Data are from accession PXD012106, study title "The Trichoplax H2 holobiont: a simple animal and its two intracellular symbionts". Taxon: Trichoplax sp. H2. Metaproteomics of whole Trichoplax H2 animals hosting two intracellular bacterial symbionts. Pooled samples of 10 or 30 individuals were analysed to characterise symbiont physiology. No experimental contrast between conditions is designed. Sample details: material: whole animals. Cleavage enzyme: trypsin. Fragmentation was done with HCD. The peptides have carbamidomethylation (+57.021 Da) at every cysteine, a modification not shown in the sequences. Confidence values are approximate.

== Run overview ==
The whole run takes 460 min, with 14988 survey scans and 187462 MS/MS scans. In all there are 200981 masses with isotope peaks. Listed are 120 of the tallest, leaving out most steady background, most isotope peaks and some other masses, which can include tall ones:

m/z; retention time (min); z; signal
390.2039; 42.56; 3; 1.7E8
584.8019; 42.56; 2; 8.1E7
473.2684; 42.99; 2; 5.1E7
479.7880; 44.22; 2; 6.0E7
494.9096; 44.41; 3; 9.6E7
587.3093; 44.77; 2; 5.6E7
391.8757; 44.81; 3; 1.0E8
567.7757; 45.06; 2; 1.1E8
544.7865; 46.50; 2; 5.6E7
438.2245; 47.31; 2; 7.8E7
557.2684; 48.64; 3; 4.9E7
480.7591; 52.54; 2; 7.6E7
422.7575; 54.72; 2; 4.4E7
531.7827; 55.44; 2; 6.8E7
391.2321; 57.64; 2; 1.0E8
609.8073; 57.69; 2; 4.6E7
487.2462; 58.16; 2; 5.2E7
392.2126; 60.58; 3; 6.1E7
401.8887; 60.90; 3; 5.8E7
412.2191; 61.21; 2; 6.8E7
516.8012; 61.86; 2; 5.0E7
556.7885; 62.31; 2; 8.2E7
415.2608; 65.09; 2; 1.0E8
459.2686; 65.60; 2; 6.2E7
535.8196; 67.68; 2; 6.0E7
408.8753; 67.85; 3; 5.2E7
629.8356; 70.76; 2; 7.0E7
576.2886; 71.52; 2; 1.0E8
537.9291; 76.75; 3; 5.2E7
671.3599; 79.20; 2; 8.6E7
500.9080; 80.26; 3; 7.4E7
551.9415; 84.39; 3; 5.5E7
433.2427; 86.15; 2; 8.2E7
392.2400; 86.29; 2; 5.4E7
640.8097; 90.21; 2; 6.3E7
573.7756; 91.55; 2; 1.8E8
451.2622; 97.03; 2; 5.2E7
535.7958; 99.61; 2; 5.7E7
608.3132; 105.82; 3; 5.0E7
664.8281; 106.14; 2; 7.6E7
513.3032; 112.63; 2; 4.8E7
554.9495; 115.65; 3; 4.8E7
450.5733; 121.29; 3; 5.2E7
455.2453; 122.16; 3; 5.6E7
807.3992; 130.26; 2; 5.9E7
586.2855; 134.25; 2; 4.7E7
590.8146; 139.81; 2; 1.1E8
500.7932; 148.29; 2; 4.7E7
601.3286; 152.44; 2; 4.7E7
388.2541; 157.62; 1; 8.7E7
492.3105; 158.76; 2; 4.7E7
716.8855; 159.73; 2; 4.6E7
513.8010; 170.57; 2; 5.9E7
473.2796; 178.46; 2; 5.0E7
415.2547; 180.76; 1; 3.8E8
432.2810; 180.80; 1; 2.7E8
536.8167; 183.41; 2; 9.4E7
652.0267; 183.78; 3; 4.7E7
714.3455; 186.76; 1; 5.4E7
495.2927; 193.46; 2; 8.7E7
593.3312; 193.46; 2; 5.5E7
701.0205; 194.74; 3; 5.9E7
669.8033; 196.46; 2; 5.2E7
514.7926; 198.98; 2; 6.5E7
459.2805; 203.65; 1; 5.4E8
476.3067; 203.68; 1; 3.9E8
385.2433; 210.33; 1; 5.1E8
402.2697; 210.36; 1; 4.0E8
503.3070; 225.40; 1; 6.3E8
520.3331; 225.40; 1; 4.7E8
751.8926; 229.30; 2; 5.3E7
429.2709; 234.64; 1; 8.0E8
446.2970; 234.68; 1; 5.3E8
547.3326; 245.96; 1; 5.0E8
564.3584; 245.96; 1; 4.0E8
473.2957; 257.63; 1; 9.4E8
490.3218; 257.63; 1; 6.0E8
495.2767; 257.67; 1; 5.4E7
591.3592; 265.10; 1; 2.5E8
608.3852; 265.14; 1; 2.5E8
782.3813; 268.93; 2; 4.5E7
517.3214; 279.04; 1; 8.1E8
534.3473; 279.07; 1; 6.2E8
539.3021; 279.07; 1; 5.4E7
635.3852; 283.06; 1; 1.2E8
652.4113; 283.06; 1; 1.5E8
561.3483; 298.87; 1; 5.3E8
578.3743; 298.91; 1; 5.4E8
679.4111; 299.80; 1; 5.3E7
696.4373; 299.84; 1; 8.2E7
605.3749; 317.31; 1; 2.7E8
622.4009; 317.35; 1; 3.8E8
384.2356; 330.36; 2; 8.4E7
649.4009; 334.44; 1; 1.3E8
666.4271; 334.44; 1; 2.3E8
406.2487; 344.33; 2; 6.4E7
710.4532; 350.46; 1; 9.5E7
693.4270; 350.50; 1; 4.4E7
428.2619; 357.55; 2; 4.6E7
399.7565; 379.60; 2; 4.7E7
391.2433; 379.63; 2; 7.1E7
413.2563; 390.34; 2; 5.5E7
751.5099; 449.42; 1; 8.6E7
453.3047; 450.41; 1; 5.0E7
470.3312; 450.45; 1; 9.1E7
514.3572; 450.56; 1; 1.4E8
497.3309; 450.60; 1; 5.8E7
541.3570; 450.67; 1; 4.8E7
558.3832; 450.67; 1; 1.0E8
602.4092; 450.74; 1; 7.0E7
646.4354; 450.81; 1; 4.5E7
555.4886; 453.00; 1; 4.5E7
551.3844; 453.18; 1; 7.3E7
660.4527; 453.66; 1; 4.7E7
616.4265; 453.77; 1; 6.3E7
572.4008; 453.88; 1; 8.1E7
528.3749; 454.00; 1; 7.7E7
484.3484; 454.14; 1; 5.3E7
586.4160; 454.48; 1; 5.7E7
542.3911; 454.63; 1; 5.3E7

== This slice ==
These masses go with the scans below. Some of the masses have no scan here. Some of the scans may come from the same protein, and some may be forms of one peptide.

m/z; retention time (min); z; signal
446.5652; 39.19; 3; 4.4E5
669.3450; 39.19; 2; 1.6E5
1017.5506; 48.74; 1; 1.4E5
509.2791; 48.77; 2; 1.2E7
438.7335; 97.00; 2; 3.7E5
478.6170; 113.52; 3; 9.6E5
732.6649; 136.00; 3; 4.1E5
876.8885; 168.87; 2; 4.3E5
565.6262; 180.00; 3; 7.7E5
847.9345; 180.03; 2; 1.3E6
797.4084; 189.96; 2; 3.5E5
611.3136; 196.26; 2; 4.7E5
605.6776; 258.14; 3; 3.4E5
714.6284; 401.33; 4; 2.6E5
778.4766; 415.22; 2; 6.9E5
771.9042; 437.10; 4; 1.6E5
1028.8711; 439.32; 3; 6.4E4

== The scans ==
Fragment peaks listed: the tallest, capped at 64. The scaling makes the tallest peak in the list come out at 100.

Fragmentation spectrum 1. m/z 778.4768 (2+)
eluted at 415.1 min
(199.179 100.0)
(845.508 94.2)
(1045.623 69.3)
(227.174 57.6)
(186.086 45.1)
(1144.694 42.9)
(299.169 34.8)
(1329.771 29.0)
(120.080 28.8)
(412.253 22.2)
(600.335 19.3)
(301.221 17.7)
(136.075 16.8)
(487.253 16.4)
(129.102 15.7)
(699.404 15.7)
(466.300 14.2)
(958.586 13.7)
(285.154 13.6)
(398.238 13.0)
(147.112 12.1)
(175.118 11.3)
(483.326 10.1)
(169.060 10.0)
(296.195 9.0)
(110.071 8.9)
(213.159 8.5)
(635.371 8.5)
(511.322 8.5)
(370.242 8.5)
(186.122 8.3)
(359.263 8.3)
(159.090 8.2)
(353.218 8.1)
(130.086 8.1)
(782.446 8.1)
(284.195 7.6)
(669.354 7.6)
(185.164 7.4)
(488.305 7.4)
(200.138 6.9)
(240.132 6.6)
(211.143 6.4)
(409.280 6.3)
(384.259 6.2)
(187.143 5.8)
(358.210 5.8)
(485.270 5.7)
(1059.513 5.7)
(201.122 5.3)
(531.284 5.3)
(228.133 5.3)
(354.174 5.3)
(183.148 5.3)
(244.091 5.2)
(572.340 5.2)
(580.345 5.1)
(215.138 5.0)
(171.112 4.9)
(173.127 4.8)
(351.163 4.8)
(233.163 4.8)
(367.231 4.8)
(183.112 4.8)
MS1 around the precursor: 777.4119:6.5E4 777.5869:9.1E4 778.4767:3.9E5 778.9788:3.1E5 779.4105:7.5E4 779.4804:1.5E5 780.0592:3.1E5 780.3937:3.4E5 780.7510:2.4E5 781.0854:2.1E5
Peptide call: LLGQVSIPLFELVK (confident, 99%)
Assigned peaks: 147.112 is y1 | 359.263 is y3 | 488.305 is y4 | 635.371 is y5 | 845.508 is y7 | 958.586 is y8 | 1045.623 is y9 | 1144.694 is y10 | 1329.771 is y12 | 227.174 is b2 | 284.195 is b3 | 412.253 is b4 | 511.322 is b5 | 129.102 is y1-H2O | 130.086 is y1-NH3 | 580.345 is b6-H2O | 199.179 is a2 | 384.259 is a4 | 483.326 is a5 | 171.112 is LG internal | 173.127 is SI-CO internal | 183.112 is SI-H2O internal | 183.148 is IP-CO internal | 185.164 is LV-CO internal | 186.086 is GQ internal | 200.138 is QV-CO internal | 201.122 is SI internal | 211.143 is IP internal | 213.159 is LV internal | 228.133 is QV internal | 285.154 is GQV internal | 299.169 is LGQ internal | 358.210 is PLF internal | 398.238 is LGQV internal | 487.253 is PLFE internal | 600.335 is PLFEL internal | 699.404 is PLFELV internal | 120.080 is imm. F

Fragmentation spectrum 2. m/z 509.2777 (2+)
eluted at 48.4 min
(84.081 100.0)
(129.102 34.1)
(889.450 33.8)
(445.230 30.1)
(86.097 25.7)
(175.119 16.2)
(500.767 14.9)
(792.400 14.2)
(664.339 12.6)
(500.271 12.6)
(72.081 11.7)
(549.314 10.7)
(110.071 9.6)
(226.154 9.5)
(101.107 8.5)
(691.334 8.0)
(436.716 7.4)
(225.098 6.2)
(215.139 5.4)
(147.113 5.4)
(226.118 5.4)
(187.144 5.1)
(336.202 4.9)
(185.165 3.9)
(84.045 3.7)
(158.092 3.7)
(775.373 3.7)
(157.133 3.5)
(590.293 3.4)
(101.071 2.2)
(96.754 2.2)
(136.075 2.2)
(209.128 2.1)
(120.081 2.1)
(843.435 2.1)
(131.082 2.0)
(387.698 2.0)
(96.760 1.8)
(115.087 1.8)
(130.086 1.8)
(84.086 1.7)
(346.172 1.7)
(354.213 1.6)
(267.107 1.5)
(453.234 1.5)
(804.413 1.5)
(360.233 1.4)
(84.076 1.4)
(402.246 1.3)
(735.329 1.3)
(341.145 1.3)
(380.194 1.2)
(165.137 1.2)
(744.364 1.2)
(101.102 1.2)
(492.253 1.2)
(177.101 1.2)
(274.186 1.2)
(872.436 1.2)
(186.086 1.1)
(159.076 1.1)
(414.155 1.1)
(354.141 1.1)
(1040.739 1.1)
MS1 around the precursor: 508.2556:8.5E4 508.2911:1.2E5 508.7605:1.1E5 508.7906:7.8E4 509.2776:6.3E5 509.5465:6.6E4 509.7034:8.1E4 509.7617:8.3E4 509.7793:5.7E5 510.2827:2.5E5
Peptide call: KPQDFQVR (confident, 99%)
Assigned peaks: 175.119 is y1 | 274.186 is y2 | 402.246 is y3 | 549.314 is y4 | 664.339 is y5 | 792.400 is y6 | 889.450 is y7 | 445.230 is y7++ | 226.154 is b2 | 354.213 is b3 | 744.364 is b6 | 843.435 is b7 | 158.092 is y1-NH3 | 775.373 is y6-NH3 | 387.698 is y6-H2O++ | 436.716 is y7-NH3++ | 209.128 is b2-NH3 | 336.202 is b3-H2O | 226.118 is b4-H2O++ | 101.107 is a1 | 500.271 is precursor-H2O++ | 500.767 is precursor-NH3++ | 341.145 is PQD internal | 72.081 is imm. V | 84.045 is imm. Q-NH3 | 84.081 is imm. K-NH3 | 101.071 is imm. Q | 120.081 is imm. F

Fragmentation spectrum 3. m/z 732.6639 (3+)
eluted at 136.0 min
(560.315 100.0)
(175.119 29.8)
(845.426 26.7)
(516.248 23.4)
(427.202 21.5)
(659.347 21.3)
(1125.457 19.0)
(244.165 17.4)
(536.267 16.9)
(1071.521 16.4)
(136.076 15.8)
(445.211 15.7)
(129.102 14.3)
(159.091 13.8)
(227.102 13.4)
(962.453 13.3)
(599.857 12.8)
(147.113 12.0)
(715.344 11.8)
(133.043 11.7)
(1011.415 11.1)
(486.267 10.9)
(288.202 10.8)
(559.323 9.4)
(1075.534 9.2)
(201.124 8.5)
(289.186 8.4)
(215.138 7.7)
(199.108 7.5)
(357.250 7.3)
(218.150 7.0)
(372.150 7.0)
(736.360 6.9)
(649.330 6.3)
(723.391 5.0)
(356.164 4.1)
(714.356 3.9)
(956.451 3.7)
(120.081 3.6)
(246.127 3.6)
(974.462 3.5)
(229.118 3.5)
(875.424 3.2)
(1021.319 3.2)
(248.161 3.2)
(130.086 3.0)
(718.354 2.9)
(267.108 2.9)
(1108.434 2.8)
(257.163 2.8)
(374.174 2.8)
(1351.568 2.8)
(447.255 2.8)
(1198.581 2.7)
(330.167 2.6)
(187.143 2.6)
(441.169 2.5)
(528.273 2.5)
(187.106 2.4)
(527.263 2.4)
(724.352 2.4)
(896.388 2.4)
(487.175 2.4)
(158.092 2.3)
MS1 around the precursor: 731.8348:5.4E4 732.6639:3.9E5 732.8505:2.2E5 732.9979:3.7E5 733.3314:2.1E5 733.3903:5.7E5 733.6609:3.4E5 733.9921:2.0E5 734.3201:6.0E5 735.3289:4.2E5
Peptide call: TRVEYSCDNPEWNQELR (confident, 99%)
Assigned peaks: 175.119 is y1 | 288.202 is y2 | 659.347 is y5 | 845.426 is y6 | 974.462 is y7 | 1071.521 is y8 | 536.267 is y8++ | 486.267 is b4 | 649.330 is b5 | 736.360 is b6 | 896.388 is b7 | 1011.415 is b8 | 1125.457 is b9 | 1351.568 is b11 | 158.092 is y1-NH3 | 528.273 is y4-NH3 | 956.451 is y7-H2O | 527.263 is y8-H2O++ | 718.354 is b6-H2O | 1108.434 is b9-NH3 | 372.150 is NQE internal | 133.043 is imm. C(cam) | 136.076 is imm. Y | 159.091 is imm. W

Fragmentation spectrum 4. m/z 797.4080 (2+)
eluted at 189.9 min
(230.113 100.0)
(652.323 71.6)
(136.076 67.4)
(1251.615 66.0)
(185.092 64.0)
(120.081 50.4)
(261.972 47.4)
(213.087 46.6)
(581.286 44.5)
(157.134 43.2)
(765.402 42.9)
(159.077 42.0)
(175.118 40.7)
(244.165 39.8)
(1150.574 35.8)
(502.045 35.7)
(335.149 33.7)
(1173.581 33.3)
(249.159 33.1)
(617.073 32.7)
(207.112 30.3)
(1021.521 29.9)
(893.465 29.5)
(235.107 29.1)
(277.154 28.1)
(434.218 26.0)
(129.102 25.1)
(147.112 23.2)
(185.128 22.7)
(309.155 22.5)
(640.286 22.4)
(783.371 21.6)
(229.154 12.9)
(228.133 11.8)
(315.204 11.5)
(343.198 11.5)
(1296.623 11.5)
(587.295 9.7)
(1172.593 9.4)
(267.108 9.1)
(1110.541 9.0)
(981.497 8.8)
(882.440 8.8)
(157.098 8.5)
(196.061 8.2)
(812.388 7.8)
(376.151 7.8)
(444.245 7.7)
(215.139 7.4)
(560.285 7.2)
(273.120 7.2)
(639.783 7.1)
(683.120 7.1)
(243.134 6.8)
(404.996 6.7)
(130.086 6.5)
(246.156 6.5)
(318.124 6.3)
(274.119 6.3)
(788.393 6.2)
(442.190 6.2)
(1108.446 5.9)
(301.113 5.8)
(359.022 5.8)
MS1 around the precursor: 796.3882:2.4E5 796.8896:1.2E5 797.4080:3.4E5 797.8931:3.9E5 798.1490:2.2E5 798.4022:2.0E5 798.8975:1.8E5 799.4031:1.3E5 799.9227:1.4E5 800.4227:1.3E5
Peptide call: TGALTEQQIAFVCR (confident, 99%)
Assigned peaks: 175.118 is y1 | 335.149 is y2 | 434.218 is y3 | 581.286 is y4 | 652.323 is y5 | 765.402 is y6 | 893.465 is y7 | 1021.521 is y8 | 1150.574 is y9 | 1251.615 is y10 | 159.077 is b2 | 230.113 is b3 | 343.198 is b4 | 444.245 is b5 | 318.124 is y2-NH3 | 315.204 is a4 | 788.393 is precursor-H2O++ | 157.134 is AL-CO internal | 185.128 is AL internal | 215.139 is LT internal | 120.081 is imm. F

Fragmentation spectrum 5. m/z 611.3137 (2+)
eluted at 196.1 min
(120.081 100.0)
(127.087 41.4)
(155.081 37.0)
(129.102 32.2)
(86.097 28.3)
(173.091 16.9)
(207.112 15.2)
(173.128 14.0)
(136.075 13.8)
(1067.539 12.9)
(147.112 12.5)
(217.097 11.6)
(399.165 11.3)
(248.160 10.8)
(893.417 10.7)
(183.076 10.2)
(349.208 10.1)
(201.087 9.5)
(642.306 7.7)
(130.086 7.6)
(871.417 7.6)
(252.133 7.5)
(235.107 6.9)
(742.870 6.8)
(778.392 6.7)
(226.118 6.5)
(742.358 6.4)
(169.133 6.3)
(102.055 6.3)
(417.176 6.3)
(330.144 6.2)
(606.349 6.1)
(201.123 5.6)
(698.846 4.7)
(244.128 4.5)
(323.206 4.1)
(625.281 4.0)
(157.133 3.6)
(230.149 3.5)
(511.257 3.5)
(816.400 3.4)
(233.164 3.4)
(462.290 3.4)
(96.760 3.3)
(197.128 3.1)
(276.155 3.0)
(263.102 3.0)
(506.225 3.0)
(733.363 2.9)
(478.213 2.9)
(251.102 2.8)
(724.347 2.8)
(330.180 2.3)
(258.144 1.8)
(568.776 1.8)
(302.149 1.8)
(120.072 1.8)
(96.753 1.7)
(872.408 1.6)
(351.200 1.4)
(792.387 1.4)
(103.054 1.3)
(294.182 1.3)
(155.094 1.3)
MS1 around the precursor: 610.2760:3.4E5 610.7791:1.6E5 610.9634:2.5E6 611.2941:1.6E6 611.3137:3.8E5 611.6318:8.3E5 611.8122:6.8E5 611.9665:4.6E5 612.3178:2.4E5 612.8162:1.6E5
Peptide call: GPPVFVFSDEK (confident, 99%)
Assigned peaks: 147.112 is y1 | 276.155 is y2 | 478.213 is y4 | 625.281 is y5 | 724.347 is y6 | 871.417 is y7 | 1067.539 is y9 | 155.081 is b2 | 252.133 is b3 | 351.200 is b4 | 129.102 is y1-H2O | 130.086 is y1-NH3 | 258.144 is y2-H2O | 127.087 is a2 | 323.206 is a4 | 169.133 is PV-CO internal | 197.128 is PV internal | 207.112 is FS-CO internal | 217.097 is FS-H2O internal | 235.107 is FS internal | 294.182 is PPV internal | 102.055 is imm. E | 120.081 is imm. F
Probable second peptide in the scan: EAFSLFDKDGDGSITTK/3 at m/z 610.96, with 201.087 is b2 | 248.160 is y2 | 349.208 is y3 | 462.290 is y4 | 606.349 is y6 | 778.392 is y8 | 893.417 is y9

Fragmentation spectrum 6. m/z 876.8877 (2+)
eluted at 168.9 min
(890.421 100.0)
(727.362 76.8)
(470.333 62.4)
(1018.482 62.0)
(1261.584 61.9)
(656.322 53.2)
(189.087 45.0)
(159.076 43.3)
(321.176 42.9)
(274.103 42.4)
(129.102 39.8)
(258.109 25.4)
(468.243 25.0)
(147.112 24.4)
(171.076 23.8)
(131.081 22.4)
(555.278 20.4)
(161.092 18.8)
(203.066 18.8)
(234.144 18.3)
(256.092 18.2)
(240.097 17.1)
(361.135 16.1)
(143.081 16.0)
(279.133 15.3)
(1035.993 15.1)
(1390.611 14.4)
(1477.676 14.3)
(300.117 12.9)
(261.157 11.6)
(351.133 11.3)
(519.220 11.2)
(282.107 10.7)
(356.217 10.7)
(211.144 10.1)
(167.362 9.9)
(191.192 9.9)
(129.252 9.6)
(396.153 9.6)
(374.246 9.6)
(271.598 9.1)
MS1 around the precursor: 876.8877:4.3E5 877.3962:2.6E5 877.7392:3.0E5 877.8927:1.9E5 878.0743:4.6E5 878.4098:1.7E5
Peptide call: STSSEGWQYATSFSSK (confident, 99%)
Assigned peaks: 147.112 is y1 | 234.144 is y2 | 321.176 is y3 | 468.243 is y4 | 555.278 is y5 | 656.322 is y6 | 727.362 is y7 | 890.421 is y8 | 1018.482 is y9 | 1261.584 is y11 | 1390.611 is y12 | 1477.676 is y13 | 189.087 is b2 | 129.102 is y1-H2O | 171.076 is b2-H2O | 258.109 is b3-H2O | 161.092 is a2 | 256.092 is SEG-H2O internal | 274.103 is SEG internal | 361.135 is SSEG internal

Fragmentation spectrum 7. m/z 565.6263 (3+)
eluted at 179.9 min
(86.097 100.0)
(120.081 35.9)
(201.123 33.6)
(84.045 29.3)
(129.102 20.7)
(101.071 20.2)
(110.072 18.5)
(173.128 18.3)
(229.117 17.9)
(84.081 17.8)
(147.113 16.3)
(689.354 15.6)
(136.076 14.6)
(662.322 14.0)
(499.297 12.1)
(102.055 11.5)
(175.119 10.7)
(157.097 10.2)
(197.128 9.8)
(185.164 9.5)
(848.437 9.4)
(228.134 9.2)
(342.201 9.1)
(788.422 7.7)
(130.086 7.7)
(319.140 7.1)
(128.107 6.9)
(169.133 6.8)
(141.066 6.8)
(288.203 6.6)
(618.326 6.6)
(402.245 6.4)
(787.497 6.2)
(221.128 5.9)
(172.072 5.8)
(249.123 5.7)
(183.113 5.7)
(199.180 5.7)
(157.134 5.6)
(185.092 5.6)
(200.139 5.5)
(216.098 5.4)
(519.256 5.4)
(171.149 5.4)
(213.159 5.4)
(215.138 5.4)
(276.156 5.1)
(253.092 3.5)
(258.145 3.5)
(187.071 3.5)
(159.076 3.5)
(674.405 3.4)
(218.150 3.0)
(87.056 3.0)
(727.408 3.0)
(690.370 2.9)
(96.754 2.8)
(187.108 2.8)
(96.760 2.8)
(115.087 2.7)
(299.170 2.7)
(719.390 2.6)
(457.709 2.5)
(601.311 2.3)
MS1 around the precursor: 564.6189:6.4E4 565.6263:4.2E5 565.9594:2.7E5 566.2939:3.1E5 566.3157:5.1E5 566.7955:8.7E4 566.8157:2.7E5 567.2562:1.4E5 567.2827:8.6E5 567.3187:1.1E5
Peptide call: VTFGNLSQETQTIEK (fairly confident, 90%)
Assigned peaks: 147.113 is y1 | 276.156 is y2 | 719.390 is y6 | 848.437 is y7 | 201.123 is b2 | 519.256 is b5 | 129.102 is y1-H2O | 130.086 is y1-NH3 | 258.145 is y2-H2O | 183.113 is b2-H2O | 173.128 is a2 | 319.140 is FGN internal | 84.045 is imm. E-H2O | 84.081 is imm. K-NH3 | 86.097 is imm. L/I | 87.056 is imm. N | 101.071 is imm. Q | 102.055 is imm. E | 120.081 is imm. F

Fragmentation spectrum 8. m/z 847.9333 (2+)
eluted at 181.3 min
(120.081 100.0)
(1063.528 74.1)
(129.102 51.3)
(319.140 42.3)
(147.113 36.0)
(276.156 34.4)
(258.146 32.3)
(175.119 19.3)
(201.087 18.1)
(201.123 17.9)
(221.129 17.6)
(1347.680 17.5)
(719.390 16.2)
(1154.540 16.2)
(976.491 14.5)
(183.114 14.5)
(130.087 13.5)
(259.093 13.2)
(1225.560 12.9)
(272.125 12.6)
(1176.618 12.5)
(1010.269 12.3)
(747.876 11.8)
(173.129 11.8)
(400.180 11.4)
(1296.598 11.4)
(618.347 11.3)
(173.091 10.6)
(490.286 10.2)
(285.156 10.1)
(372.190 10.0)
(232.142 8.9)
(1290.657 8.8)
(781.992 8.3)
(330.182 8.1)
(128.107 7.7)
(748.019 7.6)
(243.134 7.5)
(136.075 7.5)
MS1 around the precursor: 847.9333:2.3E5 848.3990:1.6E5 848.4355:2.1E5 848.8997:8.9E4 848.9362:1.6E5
Same neutral mass as scan 7, at another charge. Shared peaks include scan 7's b2, y1, y2 and y6.
Peptide call: VTFGNLSQETQTIEK (confident, 99%)
Assigned peaks: 147.113 is y1 | 276.156 is y2 | 490.286 is y4 | 618.347 is y5 | 719.390 is y6 | 1063.528 is y9 | 1176.618 is y10 | 1290.657 is y11 | 1347.680 is y12 | 747.876 is y13++ | 201.123 is b2 | 129.102 is y1-H2O | 130.087 is y1-NH3 | 258.146 is y2-H2O | 183.114 is b2-H2O | 330.182 is b3-H2O | 173.129 is a2 | 243.134 is IE internal | 285.156 is GNL internal | 319.140 is FGN internal | 372.190 is GNLS internal | 120.081 is imm. F

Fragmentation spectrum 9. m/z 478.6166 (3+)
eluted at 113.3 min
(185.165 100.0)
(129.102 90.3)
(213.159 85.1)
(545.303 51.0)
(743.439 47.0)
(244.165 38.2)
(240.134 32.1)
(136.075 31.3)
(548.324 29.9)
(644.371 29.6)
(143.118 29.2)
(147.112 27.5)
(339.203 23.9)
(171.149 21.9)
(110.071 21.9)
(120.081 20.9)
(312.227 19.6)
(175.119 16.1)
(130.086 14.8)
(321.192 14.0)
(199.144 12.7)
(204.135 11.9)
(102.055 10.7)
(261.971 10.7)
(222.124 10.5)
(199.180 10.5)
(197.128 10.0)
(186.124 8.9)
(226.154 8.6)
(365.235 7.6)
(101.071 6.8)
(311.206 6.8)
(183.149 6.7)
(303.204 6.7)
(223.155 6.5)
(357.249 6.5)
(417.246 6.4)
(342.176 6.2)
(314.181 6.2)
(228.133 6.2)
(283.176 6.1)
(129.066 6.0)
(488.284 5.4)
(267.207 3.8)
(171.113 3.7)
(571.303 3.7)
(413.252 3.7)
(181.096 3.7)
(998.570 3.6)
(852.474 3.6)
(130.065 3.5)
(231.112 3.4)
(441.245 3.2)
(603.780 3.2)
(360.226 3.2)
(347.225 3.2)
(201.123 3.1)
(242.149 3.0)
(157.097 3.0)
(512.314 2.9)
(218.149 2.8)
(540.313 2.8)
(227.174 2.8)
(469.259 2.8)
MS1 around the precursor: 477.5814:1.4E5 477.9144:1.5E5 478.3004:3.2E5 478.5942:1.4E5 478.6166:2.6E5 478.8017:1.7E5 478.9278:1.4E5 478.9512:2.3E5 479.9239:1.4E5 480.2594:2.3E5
Peptide call: [-17.0265]-QKVPGKEEVVLPK (confident, 99%)
Assigned peaks: 147.112 is y1 | 244.165 is y2 | 357.249 is y3 | 548.324 is y10++ | 240.134 is b2 | 339.203 is b3 | 644.371 is b12++ | 129.102 is y1-H2O | 130.086 is y1-NH3 | 226.154 is y2-H2O | 222.124 is b2-H2O | 321.192 is b3-H2O | 311.206 is a3 | 283.176 is PGK internal | 101.071 is imm. Q | 102.055 is imm. E
Probable second peptide in the scan: LVVVGAGGVGK/2 at m/z 478.30, with 204.135 is y2 | 213.159 is b2 | 303.204 is y3 | 312.227 is b3 | 360.226 is y4 | 417.246 is y5 | 488.284 is y6 | 545.303 is y7 | 743.439 is y9

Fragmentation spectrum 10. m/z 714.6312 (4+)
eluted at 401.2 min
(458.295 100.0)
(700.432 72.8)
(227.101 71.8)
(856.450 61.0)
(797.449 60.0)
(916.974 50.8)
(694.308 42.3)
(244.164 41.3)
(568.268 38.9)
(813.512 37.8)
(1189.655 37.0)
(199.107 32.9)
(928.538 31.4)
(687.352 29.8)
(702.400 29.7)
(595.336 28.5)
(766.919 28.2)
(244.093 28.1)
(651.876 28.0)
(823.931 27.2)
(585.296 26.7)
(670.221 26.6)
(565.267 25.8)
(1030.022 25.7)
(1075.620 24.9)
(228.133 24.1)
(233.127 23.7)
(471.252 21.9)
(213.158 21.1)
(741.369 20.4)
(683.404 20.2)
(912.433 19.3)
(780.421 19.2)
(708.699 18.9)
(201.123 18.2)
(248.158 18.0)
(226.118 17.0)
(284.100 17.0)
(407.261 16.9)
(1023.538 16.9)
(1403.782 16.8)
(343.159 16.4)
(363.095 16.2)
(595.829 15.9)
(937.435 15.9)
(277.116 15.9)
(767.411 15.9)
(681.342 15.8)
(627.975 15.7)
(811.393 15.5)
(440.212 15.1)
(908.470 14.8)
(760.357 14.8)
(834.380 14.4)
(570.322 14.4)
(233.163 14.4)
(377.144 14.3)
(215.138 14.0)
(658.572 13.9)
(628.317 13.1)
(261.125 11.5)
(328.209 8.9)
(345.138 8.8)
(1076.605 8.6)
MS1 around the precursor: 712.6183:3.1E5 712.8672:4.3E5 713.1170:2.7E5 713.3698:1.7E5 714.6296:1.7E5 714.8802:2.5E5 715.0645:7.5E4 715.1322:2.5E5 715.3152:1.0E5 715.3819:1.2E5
Peptide call: VIKNDLNPEWNETLNFDLGGKPLTK (confident, 99%)
Assigned peaks: 248.158 is y2 | 458.295 is y4 | 215.138 is y6+++ | 700.432 is y7 | 813.512 is y8 | 407.261 is y8++ | 928.538 is y9 | 1075.620 is y10 | 1189.655 is y11 | 595.336 is y11++ | 651.876 is y12++ | 1403.782 is y13 | 702.400 is y13++ | 766.919 is y14++ | 823.931 is y15++ | 916.974 is y16++ | 1030.022 is y18++ | 213.158 is b2 | 570.322 is b5 | 683.404 is b6 | 797.449 is b7 | 1023.538 is b9 | 908.470 is y16-NH3++ | 780.421 is b7-NH3 | 199.107 is PE-CO internal | 227.101 is PE internal | 228.133 is LN internal | 244.093 is NE internal | 343.159 is NDL internal | 345.138 is NET internal | 377.144 is NFD internal | 440.212 is DLNP internal | 471.252 is IKND internal

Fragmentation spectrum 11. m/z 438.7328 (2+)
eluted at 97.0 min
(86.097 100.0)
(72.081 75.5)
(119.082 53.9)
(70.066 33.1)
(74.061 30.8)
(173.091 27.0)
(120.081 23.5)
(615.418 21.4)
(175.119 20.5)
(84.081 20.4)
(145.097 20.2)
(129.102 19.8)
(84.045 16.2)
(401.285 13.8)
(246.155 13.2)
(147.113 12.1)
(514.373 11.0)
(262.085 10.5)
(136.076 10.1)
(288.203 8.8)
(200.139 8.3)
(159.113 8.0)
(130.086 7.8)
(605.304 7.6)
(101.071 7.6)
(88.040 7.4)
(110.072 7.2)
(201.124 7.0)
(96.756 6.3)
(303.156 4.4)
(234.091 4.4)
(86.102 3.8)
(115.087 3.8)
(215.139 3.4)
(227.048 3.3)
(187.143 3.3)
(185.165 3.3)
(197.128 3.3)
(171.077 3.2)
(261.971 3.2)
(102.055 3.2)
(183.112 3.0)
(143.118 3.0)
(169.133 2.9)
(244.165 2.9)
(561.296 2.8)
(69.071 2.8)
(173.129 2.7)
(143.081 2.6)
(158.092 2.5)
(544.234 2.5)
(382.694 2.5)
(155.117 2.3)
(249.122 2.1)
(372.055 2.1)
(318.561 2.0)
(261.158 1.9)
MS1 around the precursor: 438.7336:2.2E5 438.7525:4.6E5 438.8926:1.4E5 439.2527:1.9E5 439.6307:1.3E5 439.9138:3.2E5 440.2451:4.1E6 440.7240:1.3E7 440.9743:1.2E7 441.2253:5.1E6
Peptide call: TAVPFDAR (tentative, 40%); else none of these (tentative, 60%)
Assigned peaks: 175.119 is y1 | 246.155 is y2 | 605.304 is y5 | 303.156 is y5++ | 173.091 is b2 | 158.092 is y1-NH3 | 74.061 is a1 | 145.097 is a2 | 244.165 is a3 | 70.066 is imm. P | 72.081 is imm. V | 88.040 is imm. D | 120.081 is imm. F

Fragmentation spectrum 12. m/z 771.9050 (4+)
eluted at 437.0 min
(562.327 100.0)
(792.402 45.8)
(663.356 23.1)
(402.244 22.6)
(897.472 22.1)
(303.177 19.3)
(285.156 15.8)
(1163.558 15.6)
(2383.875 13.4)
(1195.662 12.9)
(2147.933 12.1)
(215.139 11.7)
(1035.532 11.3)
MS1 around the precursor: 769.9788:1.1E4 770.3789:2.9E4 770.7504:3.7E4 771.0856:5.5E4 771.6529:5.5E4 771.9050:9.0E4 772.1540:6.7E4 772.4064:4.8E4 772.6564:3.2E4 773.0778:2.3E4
Peptide call: NAVQELELLNPLTVTDAVEEIENFVQR isolated at M+1 (fairly confident, 90%)
Assigned peaks: 303.177 is y2 | 402.244 is y3 | 663.356 is y5 | 792.402 is y6 | 1163.558 is y9 | 285.156 is b3 | 897.472 is b8 | 215.139 is LT internal

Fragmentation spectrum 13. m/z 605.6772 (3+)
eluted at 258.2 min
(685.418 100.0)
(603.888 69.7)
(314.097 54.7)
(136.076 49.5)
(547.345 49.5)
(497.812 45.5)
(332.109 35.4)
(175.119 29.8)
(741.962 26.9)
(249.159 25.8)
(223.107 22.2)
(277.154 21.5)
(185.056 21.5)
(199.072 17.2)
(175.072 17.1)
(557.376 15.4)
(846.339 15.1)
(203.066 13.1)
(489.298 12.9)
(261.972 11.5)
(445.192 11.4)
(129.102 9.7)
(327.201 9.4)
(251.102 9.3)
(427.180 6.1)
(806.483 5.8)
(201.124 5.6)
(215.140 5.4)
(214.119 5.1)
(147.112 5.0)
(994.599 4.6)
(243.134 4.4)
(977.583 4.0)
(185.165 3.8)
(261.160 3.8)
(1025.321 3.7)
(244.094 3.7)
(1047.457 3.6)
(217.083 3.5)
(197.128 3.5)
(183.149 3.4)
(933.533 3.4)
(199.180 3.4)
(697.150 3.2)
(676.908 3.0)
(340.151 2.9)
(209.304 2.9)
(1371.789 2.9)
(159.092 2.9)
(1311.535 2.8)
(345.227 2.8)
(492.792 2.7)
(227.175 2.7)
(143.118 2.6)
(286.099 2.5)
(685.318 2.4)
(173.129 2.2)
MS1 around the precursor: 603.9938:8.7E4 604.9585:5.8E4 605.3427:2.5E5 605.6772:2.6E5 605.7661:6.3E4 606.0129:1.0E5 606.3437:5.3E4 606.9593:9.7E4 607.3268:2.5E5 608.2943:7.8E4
Peptide call: DSELYIVPSGIRPVLR isolated at M+1 (fairly confident, 90%)
Assigned peaks: 175.119 is y1 | 497.812 is y9++ | 547.345 is y10++ | 603.888 is y11++ | 685.418 is y12++ | 741.962 is y13++ | 806.483 is y14++ | 203.066 is b2 | 332.109 is b3 | 445.192 is b4 | 977.583 is y9-NH3 | 489.298 is y9-NH3++ | 676.908 is y12-NH3++ | 185.056 is b2-H2O | 314.097 is b3-H2O | 427.180 is b4-H2O | 175.072 is a2 | 197.128 is VP internal | 199.072 is SE-H2O internal | 215.140 is EL-CO internal | 217.083 is SE internal | 243.134 is EL internal | 249.159 is LY-CO internal | 277.154 is LY internal | 136.076 is imm. Y

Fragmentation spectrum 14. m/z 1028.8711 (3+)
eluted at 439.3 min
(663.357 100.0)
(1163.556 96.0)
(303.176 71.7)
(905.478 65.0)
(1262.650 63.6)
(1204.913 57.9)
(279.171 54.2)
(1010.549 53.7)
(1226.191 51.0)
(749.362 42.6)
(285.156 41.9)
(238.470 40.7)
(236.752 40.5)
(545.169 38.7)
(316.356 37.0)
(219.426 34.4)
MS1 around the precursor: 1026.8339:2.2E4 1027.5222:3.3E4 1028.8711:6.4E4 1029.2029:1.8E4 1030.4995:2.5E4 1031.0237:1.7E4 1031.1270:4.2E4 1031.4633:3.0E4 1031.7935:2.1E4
Peptide call: NAVQELELLNPLTVTDAVEEIENFVQR isolated at M+1 (fairly confident, 90%)
Assigned peaks: 303.176 is y2 | 663.357 is y5 | 905.478 is y7 | 1163.556 is y9 | 1262.650 is y10 | 285.156 is b3 | 1010.549 is b9

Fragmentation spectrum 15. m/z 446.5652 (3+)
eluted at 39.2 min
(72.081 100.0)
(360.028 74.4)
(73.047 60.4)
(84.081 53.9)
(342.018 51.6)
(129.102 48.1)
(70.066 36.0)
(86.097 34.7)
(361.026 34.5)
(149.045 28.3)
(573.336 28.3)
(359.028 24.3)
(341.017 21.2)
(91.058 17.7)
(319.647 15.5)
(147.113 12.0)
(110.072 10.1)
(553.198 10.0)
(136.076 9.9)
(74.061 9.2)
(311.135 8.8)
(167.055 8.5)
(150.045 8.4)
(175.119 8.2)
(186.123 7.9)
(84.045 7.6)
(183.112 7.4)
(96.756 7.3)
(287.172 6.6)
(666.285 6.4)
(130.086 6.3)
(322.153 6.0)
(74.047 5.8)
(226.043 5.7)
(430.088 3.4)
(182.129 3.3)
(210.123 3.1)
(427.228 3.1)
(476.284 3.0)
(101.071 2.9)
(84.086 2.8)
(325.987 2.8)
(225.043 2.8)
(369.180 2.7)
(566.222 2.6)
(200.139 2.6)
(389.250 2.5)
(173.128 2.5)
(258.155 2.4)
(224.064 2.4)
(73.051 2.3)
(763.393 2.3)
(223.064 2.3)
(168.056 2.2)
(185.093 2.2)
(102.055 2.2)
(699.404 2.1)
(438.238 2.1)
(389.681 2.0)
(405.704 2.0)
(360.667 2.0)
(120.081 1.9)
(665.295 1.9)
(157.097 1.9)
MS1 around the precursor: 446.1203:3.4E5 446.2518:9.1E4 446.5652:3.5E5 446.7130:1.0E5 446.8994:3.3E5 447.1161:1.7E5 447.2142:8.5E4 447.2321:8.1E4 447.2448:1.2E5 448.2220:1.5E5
Peptide call: GDHDQIVPSGGKK (confident, 99%)
Assigned peaks: 147.113 is y1 | 74.061 is y1++ | 389.250 is y4 | 476.284 is y5 | 573.336 is y6 | 287.172 is y6++ | 553.198 is b5 | 666.285 is b6 | 129.102 is y1-H2O | 130.086 is y1-NH3 | 427.228 is PSGGK internal | 70.066 is imm. P | 72.081 is imm. V | 84.045 is imm. Q-NH3 | 84.081 is imm. K-NH3 | 86.097 is imm. L/I | 101.071 is imm. Q | 110.072 is imm. H

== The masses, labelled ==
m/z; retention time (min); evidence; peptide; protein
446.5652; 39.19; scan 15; GDHDQIVPSGGKK; Mitogen-activated protein kinase kinase kinase kinase (B3RKU7)
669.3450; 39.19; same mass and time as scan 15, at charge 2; GDHDQIVPSGGKK; Mitogen-activated protein kinase kinase kinase kinase (B3RKU7)
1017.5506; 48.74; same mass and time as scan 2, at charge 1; KPQDFQVR; C2 domain-containing protein (B3S2U9)
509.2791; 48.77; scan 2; KPQDFQVR; C2 domain-containing protein (B3S2U9)
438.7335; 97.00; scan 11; TAVPFDAR (only a guess); Solute carrier organic anion transporter family member (B3SCA8), if the peptide is right
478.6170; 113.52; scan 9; [-17.0265]-QKVPGKEEVVLPK; C2 domain-containing protein (B3S2U9)
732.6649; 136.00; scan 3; TRVEYSCDNPEWNQELR; C2 domain-containing protein (B3S2U9)
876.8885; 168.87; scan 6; STSSEGWQYATSFSSK; C2 domain-containing protein (B3S2U9)
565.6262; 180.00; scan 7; VTFGNLSQETQTIEK; C2 domain-containing protein (B3S2U9)
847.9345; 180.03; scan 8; VTFGNLSQETQTIEK; C2 domain-containing protein (B3S2U9)
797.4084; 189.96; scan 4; TGALTEQQIAFVCR; Mitogen-activated protein kinase kinase kinase kinase (B3RKU7)
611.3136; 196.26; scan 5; GPPVFVFSDEK; C2 domain-containing protein (B3S2U9)
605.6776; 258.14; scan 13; DSELYIVPSGIRPVLR isolated at M+1; C2 domain-containing protein (B3S2U9)
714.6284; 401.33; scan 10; VIKNDLNPEWNETLNFDLGGKPLTK; C2 domain-containing protein (B3S2U9)
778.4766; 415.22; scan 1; LLGQVSIPLFELVK; C2 domain-containing protein (B3S2U9)
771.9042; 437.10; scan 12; NAVQELELLNPLTVTDAVEEIENFVQR isolated at M+1; C2 domain-containing protein (B3S2U9)
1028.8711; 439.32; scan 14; NAVQELELLNPLTVTDAVEEIENFVQR isolated at M+1; C2 domain-containing protein (B3S2U9)

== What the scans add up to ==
- Scans 1, 2, 3, 5, 6, 7, 8, 9, 10, 12, 13 and 14: 10 peptides of C2 domain-containing protein (TRIADDRAFT_58489, B3S2U9, Trichoplax adhaerens). These scans cover residues 17-41, 60-73, 181-188, 395-411, 637-663, 865-877, 940-955, 982-992, 1040-1054 and 1160-1175 of its 1891 residues.
- Scans 4 and 15: 2 peptides of Mitogen-activated protein kinase kinase kinase kinase (TRIADDRAFT_51772, B3RKU7, Trichoplax adhaerens). These scans cover residues 101-114 and 664-676 of its 730 residues.